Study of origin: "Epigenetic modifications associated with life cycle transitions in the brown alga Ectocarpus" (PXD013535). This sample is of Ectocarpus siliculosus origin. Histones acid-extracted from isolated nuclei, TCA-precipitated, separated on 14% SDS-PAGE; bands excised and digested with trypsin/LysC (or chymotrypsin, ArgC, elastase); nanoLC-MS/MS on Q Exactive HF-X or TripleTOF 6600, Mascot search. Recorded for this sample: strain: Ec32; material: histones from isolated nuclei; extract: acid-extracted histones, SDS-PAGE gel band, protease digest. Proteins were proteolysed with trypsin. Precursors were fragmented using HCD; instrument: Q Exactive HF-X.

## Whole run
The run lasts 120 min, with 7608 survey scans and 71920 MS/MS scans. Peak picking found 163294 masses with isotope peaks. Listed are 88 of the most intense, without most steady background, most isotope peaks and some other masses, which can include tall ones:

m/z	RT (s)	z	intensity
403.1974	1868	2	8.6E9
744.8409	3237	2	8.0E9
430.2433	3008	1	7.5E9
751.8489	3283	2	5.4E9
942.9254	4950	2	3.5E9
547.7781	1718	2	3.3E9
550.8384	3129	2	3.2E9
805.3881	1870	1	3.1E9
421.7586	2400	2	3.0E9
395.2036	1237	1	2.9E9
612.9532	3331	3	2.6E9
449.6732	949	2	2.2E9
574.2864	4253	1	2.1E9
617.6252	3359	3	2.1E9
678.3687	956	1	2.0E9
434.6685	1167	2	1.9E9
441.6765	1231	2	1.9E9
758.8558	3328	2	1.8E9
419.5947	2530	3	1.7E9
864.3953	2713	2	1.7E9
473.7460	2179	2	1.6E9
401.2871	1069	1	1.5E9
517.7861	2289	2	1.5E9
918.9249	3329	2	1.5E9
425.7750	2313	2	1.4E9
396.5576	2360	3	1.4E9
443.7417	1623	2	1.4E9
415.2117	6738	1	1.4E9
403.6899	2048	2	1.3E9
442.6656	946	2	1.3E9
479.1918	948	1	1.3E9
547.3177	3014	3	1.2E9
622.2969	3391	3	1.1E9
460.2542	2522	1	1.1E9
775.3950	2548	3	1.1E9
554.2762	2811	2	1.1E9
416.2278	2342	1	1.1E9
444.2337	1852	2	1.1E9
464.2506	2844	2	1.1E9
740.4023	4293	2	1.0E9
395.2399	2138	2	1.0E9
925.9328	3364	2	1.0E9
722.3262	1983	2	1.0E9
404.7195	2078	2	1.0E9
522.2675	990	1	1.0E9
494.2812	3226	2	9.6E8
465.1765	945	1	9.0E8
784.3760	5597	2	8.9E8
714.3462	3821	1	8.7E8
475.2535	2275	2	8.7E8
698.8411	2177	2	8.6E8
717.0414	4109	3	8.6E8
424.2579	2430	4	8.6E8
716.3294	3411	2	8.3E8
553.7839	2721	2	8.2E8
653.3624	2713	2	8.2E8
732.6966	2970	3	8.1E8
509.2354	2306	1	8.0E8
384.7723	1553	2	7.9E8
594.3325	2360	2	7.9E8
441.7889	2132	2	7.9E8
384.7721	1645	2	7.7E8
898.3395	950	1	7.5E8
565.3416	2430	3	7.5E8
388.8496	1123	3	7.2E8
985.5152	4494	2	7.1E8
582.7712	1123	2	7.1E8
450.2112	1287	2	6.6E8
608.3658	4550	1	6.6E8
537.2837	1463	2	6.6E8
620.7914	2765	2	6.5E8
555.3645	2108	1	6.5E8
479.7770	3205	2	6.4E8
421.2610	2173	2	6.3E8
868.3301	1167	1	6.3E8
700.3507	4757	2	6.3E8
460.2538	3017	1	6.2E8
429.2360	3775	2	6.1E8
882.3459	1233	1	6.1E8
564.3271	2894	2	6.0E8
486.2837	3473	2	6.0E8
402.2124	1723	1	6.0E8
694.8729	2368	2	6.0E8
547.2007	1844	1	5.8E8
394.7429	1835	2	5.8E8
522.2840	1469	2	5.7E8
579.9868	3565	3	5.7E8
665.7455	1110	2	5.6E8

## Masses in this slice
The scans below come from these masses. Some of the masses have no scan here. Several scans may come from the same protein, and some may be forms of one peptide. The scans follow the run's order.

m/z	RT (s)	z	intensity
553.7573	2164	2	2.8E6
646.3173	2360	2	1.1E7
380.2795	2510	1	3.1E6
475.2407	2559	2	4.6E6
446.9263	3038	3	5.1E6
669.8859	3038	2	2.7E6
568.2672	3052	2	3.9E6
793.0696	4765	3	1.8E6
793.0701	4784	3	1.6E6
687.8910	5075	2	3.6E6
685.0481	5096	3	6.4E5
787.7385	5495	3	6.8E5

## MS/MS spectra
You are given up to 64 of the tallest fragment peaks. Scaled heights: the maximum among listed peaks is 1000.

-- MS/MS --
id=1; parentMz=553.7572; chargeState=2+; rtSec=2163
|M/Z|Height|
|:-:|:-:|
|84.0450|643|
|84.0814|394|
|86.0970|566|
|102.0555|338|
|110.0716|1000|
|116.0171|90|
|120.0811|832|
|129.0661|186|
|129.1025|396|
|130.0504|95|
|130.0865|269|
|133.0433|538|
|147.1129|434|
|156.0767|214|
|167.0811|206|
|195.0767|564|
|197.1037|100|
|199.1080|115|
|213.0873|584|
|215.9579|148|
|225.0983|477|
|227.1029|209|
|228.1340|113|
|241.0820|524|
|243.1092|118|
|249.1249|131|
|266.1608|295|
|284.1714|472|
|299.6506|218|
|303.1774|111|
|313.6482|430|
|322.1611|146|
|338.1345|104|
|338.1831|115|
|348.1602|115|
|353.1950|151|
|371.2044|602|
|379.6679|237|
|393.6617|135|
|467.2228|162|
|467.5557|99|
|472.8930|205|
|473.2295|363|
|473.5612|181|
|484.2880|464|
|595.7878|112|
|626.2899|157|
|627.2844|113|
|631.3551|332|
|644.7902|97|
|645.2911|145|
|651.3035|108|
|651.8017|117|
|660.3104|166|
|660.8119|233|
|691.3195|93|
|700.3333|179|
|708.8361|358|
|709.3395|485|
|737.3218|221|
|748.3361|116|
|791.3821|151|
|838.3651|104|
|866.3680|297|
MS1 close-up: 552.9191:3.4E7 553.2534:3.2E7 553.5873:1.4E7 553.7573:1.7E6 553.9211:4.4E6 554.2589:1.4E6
Assignments: 303.1774 = y2 +QR, 691.3195 = y5 +C(+71.04)VD, 748.3361 = y6 +G, 228.1340 = b2 +LN, 84.0450 = imm Q-NH3, 86.0970 = imm L/I
Possible sequences:
1) LNMGC(+71.04)VDQR: less likely

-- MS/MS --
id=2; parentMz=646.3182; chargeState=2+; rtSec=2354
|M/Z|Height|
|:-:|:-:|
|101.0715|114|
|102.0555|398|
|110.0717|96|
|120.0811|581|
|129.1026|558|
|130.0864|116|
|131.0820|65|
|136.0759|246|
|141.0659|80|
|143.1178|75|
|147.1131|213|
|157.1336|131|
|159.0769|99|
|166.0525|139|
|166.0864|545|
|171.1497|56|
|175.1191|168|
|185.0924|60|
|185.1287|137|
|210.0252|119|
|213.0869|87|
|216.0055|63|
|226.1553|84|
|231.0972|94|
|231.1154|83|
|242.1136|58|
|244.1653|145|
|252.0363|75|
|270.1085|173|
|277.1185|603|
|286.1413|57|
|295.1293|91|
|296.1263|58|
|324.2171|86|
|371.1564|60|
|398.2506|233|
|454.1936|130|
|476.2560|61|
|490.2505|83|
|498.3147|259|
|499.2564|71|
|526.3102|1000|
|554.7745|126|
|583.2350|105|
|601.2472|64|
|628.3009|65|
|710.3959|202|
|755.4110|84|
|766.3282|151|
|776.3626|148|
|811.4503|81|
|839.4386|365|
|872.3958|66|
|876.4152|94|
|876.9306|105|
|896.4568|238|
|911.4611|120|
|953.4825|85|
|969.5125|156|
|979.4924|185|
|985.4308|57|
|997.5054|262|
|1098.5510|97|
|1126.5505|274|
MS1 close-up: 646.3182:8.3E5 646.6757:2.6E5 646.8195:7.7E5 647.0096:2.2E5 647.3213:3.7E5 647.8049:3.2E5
Assignments: 166.0864 = y1 +F, 295.1293 = y2 +E, 766.3282 = y7, 398.2506 = b3 +RLQ, 526.3102 = b4 +Q, 710.3959 = b6 +PS, 839.4386 = b7 +E, 896.4568 = b8 +G, 997.5054 = b9 +T, 499.2564 = b9++, 1126.5505 = b10 +E, 277.1185 = y2-H2O, 979.4924 = b9-H2O, 490.2505 = b9-H2O++, 554.7745 = b10-H2O++, 498.3147 = a4, 969.5125 = a9, 1098.5510 = a10, 131.0820 = int(GT-CO), 141.0659 = int(GT-H2O), 159.0769 = int(GT), 185.0924 = int(PS), 213.0869 = int(TE-H2O), 231.0972 = int(TE), 371.1564 = int(PSEG), 601.2472 = int(PSEGTE), 101.0715 = imm Q, 102.0555 = imm E, 120.0811 = imm F
Possible sequences:
1) RLQQPSEGTEF: almost certain

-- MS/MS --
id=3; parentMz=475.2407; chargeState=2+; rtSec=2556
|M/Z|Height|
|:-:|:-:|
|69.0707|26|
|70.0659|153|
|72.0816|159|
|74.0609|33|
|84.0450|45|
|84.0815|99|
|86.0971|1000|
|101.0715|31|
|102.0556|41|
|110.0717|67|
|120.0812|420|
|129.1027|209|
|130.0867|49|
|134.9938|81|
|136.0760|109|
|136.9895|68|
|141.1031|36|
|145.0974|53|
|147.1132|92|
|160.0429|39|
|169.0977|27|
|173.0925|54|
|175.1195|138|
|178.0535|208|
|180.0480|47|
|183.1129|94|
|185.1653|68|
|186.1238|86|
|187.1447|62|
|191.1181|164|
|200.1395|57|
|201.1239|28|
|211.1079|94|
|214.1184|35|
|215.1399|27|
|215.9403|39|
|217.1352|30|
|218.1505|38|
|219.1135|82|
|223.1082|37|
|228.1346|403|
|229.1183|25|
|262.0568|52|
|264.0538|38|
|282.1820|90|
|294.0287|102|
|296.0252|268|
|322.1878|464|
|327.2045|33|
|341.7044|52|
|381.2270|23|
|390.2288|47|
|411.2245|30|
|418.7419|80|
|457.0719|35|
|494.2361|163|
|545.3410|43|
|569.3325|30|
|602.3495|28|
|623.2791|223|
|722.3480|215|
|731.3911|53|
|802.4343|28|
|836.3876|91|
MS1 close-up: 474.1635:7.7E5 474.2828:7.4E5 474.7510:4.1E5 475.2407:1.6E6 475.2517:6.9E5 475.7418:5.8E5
Assignments: 175.1195 = y1 +R, 494.2361 = y4 +STM, 623.2791 = y5 +E, 722.3480 = y6 +V, 836.3876 = y8 +GG, 228.1346 = b3 +LGG, 327.2045 = b4 +V, 200.1395 = a3, 214.1184 = int(GGV), 72.0816 = imm V, 74.0609 = imm T, 84.0450 = imm E-H2O, 86.0971 = imm L/I, 102.0556 = imm E
Possible sequences:
1) LGGVESTMR: about even

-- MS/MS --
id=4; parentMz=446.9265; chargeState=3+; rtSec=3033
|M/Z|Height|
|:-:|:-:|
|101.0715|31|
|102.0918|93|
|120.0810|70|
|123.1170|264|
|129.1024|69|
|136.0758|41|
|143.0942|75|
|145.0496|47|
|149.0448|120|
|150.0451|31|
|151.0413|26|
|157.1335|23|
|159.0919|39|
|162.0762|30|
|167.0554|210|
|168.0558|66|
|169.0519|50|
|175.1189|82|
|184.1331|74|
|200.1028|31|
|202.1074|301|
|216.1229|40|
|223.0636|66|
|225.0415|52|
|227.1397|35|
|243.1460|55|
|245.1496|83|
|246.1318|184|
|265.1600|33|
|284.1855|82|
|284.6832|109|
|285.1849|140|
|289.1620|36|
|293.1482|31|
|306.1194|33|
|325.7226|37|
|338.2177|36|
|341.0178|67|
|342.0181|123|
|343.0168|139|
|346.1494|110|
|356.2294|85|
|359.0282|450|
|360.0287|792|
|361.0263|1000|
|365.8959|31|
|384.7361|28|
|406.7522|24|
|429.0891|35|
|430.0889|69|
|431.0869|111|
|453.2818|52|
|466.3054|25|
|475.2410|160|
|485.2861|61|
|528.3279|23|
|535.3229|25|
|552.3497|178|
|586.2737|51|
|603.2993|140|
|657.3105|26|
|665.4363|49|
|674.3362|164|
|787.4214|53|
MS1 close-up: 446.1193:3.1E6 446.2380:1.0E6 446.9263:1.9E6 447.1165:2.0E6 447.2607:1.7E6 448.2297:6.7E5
Assignments: 175.1189 = y1 +R, 289.1620 = y2 +N, 475.2410 = y3 +W, 603.2993 = y4 +Q, 674.3362 = y5 +A, 787.4214 = y6 +L, 243.1460 = b2 +NK, 356.2294 = b3 +L, 453.2818 = b4 +P, 552.3497 = b5 +V, 665.4363 = b6 +L, 586.2737 = y4-NH3, 657.3105 = y5-NH3, 338.2177 = b3-H2O, 535.3229 = b5-NH3, 101.0715 = imm Q, 159.0919 = imm W
Possible sequences:
1) NKLPVLAQWNR: almost certain

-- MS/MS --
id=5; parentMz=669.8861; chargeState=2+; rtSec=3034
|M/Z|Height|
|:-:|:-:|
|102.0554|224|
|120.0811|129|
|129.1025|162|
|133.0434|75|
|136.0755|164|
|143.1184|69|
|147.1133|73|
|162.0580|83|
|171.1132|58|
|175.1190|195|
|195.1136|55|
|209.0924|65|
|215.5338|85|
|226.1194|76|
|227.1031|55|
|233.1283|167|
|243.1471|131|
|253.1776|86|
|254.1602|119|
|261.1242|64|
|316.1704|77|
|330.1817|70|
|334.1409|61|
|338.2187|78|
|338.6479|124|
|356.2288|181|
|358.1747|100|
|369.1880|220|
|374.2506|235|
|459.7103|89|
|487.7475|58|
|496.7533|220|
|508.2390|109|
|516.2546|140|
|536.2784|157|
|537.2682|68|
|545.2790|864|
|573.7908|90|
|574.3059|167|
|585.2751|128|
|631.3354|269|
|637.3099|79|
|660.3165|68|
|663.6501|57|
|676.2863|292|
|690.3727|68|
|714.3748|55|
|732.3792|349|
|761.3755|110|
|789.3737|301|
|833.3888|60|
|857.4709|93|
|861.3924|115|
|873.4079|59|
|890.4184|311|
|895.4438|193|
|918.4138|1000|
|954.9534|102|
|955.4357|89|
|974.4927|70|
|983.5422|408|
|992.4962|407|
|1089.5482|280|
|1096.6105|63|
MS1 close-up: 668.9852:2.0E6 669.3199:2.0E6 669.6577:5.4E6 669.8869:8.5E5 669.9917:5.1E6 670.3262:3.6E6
The same neutral mass as scan 4, at another charge and at about the same time. The peaks in common include scan 4's b2, b3 and y1.
Assignments: 175.1190 = y1 +R, 983.5422 = y8, 243.1471 = b2 +NK, 356.2288 = b3 +L, 226.1194 = b2-NH3, 338.2187 = b3-H2O
Possible sequences:
1) NKLPVLAQWNR: highly likely

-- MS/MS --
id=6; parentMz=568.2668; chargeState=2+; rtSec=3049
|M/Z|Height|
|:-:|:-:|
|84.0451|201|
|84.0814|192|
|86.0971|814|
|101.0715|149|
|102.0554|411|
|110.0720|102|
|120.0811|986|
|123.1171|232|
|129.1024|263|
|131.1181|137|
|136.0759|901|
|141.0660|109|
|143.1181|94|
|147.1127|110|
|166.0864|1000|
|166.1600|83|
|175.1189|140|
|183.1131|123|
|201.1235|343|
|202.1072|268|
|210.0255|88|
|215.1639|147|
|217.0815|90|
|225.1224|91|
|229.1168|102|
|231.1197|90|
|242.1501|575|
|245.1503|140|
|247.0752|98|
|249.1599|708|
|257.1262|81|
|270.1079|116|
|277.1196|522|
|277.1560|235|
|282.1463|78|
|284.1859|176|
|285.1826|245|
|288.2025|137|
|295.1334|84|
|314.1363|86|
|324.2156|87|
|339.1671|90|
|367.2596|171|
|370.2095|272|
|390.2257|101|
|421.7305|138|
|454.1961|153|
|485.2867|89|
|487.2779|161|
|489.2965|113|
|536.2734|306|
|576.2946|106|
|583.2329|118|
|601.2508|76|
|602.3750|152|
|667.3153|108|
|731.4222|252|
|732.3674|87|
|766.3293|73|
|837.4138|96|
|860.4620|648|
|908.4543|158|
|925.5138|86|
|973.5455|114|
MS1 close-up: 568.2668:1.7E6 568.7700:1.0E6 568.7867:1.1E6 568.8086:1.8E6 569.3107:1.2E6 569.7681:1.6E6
Compared with scan 2, this peptide measures about 156.10 Da lighter. Shared peaks include that scan's y1, y2 and y7. Moved by the same mass: that scan's b3 to 242.1501 (b2 here), b4 to 370.2095 (b3 here).
Assignments: 166.0864 = y1 +F, 295.1334 = y2 +E, 766.3293 = y7, 242.1501 = b2 +LQ, 370.2095 = b3 +Q, 277.1196 = y2-H2O, 225.1224 = b2-NH3, 314.1363 = int(PSE), 601.2508 = int(PSEGTE), 84.0451 = imm E-H2O, 86.0971 = imm L/I, 101.0715 = imm Q, 102.0554 = imm E, 120.0811 = imm F
Possible sequences:
1) LQQPSEGTEF: highly likely
Likely interfering peptide: YLEELWRK (2+), giving 147.1127 = y1, 277.1560 = b2, 489.2965 = y3, 602.3750 = y4, 731.4222 = y5, 860.4620 = y6, 973.5455 = y7

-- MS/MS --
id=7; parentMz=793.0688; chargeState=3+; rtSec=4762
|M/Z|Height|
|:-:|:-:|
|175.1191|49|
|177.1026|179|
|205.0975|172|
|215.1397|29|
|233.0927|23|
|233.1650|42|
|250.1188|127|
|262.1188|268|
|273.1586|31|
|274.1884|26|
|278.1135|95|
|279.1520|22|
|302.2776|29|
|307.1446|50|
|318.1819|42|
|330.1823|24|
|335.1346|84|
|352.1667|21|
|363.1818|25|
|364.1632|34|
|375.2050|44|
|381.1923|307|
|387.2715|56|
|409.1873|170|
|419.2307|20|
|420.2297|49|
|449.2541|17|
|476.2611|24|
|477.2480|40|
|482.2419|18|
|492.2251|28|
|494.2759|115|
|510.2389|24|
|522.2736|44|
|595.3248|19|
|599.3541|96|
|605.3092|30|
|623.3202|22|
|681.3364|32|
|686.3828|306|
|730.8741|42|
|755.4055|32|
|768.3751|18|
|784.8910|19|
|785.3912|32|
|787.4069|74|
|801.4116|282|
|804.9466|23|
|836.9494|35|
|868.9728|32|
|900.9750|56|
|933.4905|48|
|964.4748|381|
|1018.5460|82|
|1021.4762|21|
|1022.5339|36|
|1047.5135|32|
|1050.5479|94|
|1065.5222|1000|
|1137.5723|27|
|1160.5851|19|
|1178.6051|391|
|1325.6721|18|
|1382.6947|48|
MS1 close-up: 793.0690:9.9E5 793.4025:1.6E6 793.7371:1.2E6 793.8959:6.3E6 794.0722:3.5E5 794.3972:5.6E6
Assignments: 175.1191 = y1 +R, 681.3364 = y12++, 730.8741 = y13++ +V, 787.4069 = y14++ +L, 836.9494 = y15++ +V, 900.9750 = y16++ +Q, 1050.5479 = y19++ +GIE, 278.1135 = b2 +NY, 335.1346 = b3 +G, 804.9466 = y15-CH4SO++, 868.9728 = y16-CH4SO++, 1018.5460 = y19-CH4SO++, 250.1188 = a2, 307.1446 = a3
Possible sequences:
1) NYGIEQVLVALRNEM(+15.99)ASPSNR: highly likely
Likely interfering peptide: GFGFITYDSPDIVR (2+), giving 205.0975 = b2, 262.1188 = b3, 274.1884 = y2, 387.2715 = y3, 409.1873 = b4, 522.2736 = b5, 599.3541 = y5, 623.3202 = b6, 686.3828 = y6, 801.4116 = y7, 964.4748 = y8, 1065.5222 = y9, 1178.6051 = y10, 1325.6721 = y11, 1382.6947 = y12

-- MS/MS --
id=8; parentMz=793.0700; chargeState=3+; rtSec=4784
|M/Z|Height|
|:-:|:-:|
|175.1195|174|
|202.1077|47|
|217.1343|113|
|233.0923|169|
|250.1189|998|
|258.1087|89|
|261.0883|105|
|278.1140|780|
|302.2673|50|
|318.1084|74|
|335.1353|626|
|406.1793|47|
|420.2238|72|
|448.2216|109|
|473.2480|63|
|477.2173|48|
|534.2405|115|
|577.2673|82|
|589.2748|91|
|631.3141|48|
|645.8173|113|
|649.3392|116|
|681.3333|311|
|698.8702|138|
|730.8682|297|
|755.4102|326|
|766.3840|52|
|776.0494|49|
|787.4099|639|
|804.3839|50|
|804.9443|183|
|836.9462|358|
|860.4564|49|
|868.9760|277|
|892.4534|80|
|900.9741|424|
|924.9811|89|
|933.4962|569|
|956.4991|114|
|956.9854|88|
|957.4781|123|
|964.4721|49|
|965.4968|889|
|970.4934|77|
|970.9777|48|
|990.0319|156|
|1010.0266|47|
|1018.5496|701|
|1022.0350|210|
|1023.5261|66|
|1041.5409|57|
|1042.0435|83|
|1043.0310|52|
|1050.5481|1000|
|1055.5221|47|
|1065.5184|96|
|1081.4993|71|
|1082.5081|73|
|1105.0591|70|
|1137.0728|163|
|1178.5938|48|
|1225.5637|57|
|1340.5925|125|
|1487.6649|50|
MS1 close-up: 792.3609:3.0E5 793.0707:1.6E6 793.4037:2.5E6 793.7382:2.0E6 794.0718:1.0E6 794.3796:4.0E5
Same precursor as scan 7 and at about the same time. Recurring here: scan 7's b3, y1, y12++, y13++, y14++, y15++, y16++ and y19++.
Assignments: 175.1195 = y1 +R, 473.2480 = y4 +PSN, 631.3141 = y6 +AS, 589.2748 = y10++, 645.8173 = y11++ +L, 681.3333 = y12++ +A, 730.8682 = y13++ +V, 787.4099 = y14++ +L, 836.9462 = y15++ +V, 900.9741 = y16++ +Q, 965.4968 = y17++ +E, 1022.0350 = y18++ +I, 1050.5481 = y19++ +G, 278.1140 = b2 +NY, 335.1353 = b3 +G, 448.2216 = b4 +I, 577.2673 = b5 +E, 804.3839 = b7 +QV, 649.3392 = y12-CH4SO++, 698.8702 = y13-CH4SO++, 755.4102 = y14-CH4SO++, 804.9443 = y15-CH4SO++, 868.9760 = y16-CH4SO++, 892.4534 = y16-NH3++, 933.4962 = y17-CH4SO++, 956.4991 = y17-H2O++, 956.9854 = y17-NH3++, 990.0319 = y18-CH4SO++, 1018.5496 = y19-CH4SO++, 1041.5409 = y19-H2O++, 1042.0435 = y19-NH3++, 261.0883 = b2-NH3, 318.1084 = b3-NH3, 250.1189 = a2, 420.2238 = a4, 258.1087 = int(EQ)
Possible sequences:
1) NYGIEQVLVALRNEM(+15.99)ASPSNR: almost certain

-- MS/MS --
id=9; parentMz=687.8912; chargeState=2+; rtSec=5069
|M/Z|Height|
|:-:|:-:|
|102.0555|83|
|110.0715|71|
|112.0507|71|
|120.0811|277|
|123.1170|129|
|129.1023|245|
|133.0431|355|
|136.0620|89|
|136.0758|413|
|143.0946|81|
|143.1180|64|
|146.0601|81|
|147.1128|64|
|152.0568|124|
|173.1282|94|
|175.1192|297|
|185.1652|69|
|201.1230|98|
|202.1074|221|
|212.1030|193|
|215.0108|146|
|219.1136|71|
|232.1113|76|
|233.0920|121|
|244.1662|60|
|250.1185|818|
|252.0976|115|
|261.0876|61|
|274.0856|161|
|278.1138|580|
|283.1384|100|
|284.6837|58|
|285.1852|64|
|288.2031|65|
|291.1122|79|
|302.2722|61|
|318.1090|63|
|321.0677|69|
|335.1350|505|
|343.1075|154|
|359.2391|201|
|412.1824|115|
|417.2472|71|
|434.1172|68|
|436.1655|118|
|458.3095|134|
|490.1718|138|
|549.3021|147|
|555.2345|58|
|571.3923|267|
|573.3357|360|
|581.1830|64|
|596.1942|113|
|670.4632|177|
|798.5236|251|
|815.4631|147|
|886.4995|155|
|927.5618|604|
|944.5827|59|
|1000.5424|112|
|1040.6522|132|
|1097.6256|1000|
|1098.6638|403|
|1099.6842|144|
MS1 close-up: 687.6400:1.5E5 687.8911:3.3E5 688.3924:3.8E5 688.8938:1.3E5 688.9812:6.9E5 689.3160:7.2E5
Against scan 7, this peptide measures about 1002.42 Da lighter. Recurring here: that scan's b2, b3 and y1.
Assignments: 175.1192 = y1 +R, 288.2031 = y2 +L, 359.2391 = y3 +A, 458.3095 = y4 +V, 571.3923 = y5 +L, 670.4632 = y6 +V, 798.5236 = y7 +Q, 927.5618 = y8 +E, 1040.6522 = y9 +I, 278.1138 = b2 +NY, 335.1350 = b3 +G, 261.0876 = b2-NH3, 318.1090 = b3-NH3, 250.1185 = a2, 102.0555 = imm E, 136.0758 = imm Y
Possible sequences:
1) NYGIEQVLVALR: almost certain

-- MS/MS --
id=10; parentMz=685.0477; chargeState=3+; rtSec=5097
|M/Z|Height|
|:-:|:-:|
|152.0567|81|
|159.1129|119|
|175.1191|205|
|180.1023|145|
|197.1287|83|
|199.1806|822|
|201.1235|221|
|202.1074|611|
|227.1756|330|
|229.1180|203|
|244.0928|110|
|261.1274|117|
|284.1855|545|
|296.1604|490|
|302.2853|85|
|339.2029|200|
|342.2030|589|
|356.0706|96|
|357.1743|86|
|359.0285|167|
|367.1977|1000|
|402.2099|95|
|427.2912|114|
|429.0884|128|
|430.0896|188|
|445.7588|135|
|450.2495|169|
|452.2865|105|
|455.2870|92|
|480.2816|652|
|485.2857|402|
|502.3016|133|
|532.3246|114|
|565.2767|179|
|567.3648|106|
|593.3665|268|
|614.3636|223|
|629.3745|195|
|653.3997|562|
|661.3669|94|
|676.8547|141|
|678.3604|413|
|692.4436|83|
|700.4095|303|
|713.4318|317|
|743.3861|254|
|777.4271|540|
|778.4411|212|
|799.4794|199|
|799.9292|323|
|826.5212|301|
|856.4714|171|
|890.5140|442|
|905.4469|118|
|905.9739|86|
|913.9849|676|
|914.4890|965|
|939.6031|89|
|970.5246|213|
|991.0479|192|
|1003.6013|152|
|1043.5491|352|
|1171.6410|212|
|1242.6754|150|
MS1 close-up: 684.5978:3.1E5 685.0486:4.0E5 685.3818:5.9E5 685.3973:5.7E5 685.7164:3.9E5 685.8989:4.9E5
Assignments: 175.1191 = y1 +R, 629.3745 = y5, 700.4095 = y6 +A, 799.4794 = y7 +V, 1043.5491 = y9 +ED, 1171.6410 = y10 +K, 1242.6754 = y11 +A, 743.3861 = y13++ +DQ, 799.9292 = y14++ +I, 856.4714 = y15++ +I, 913.9849 = y16++ +D, 970.5246 = y17++ +L, 227.1756 = b2 +LL, 342.2030 = b3 +D, 455.2870 = b4 +I, 199.1806 = a2, 427.2912 = a4, 357.1743 = int(IDQ), 914.4890 = y16++ M+1
Possible sequences:
1) LLDIIDQAKEDVANINLR: almost certain

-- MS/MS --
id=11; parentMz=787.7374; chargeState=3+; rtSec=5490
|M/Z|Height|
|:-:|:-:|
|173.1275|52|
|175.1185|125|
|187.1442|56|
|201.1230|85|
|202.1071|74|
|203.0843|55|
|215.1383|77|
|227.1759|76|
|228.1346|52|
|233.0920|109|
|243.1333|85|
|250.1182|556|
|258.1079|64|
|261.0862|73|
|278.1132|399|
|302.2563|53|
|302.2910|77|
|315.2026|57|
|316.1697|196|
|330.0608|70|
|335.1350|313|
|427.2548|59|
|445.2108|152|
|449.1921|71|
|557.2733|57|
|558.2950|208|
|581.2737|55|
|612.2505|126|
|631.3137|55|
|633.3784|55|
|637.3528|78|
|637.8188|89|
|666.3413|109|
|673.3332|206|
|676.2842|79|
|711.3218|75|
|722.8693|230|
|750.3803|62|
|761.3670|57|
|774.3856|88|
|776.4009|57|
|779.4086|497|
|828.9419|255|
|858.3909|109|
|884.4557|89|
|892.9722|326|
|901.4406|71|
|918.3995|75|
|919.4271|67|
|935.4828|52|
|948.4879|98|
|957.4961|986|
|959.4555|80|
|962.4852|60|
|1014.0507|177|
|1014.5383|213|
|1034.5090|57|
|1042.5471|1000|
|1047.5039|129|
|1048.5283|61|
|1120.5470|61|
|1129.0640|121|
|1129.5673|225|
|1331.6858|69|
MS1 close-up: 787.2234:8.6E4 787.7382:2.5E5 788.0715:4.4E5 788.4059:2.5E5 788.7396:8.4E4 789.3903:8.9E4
Compared with scan 7, the neutral mass is about 15.99 Da lighter. Recurring here: that scan's b2, b3 and y1. Moved by the same mass, divided by the ion's charge: that scan's y12++ to 673.3332, y13++ to 722.8693, y14++ to 779.4086, y15++ to 828.9419, y16++ to 892.9722.
Assignments: 175.1185 = y1 +R, 631.3137 = y6, 581.2737 = y10++, 637.8188 = y11++ +L, 673.3332 = y12++ +A, 722.8693 = y13++ +V, 779.4086 = y14++ +L, 828.9419 = y15++ +V, 892.9722 = y16++ +Q, 957.4961 = y17++ +E, 1042.5471 = y19++ +GI, 278.1132 = b2 +NY, 335.1350 = b3 +G, 884.4557 = y16-NH3++, 948.4879 = y17-H2O++, 261.0862 = b2-NH3, 250.1182 = a2, 203.0843 = int(MA), 215.1383 = int(IE-CO), 228.1346 = int(QV), 243.1333 = int(IE), 258.1079 = int(EQ)
Possible sequences:
1) NYGIEQVLVALRNEMASPSNR: almost certain

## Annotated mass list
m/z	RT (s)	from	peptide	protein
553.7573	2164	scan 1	LNMGC(+71.04)VDQR (only a guess)	Ubiquitin conjugating enzyme (D8LJN5), if the peptide is right
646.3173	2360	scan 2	RLQQPSEGTEF	Ubiquitin conjugating enzyme (D8LJN5)
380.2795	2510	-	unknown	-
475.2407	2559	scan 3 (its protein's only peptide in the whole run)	LGGVESTMR (only a guess)	Pentacotripeptide-repeat region of PRORP domain-containing protein (D8LBV9), if the peptide is right (rests on one peptide)
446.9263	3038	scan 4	NKLPVLAQWNR	Ubiquitin conjugating enzyme (D8LJN5)
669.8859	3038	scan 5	NKLPVLAQWNR	Ubiquitin conjugating enzyme (D8LJN5)
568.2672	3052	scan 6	LQQPSEGTEF	Ubiquitin conjugating enzyme (D8LJN5)
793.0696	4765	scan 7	NYGIEQVLVALRNEM(+15.99)ASPSNR	Ubiquitin conjugating enzyme (D8LJN5)
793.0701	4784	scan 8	NYGIEQVLVALRNEM(+15.99)ASPSNR	Ubiquitin conjugating enzyme (D8LJN5)
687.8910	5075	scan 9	NYGIEQVLVALR	Ubiquitin conjugating enzyme (D8LJN5)
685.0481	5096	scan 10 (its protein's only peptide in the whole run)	LLDIIDQAKEDVANINLR	N/a (D8LT11) (rests on one peptide)
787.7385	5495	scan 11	NYGIEQVLVALRNEMASPSNR	Ubiquitin conjugating enzyme (D8LJN5)

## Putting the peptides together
- Scans 2, 4, 5, 6, 7, 8, 9 and 11: 5 peptides of Ubiquitin conjugating enzyme (Esi_0026_0130, D8LJN5). These scans cover residues 104-146 of its 146 residues. Scan 1 may belong here too.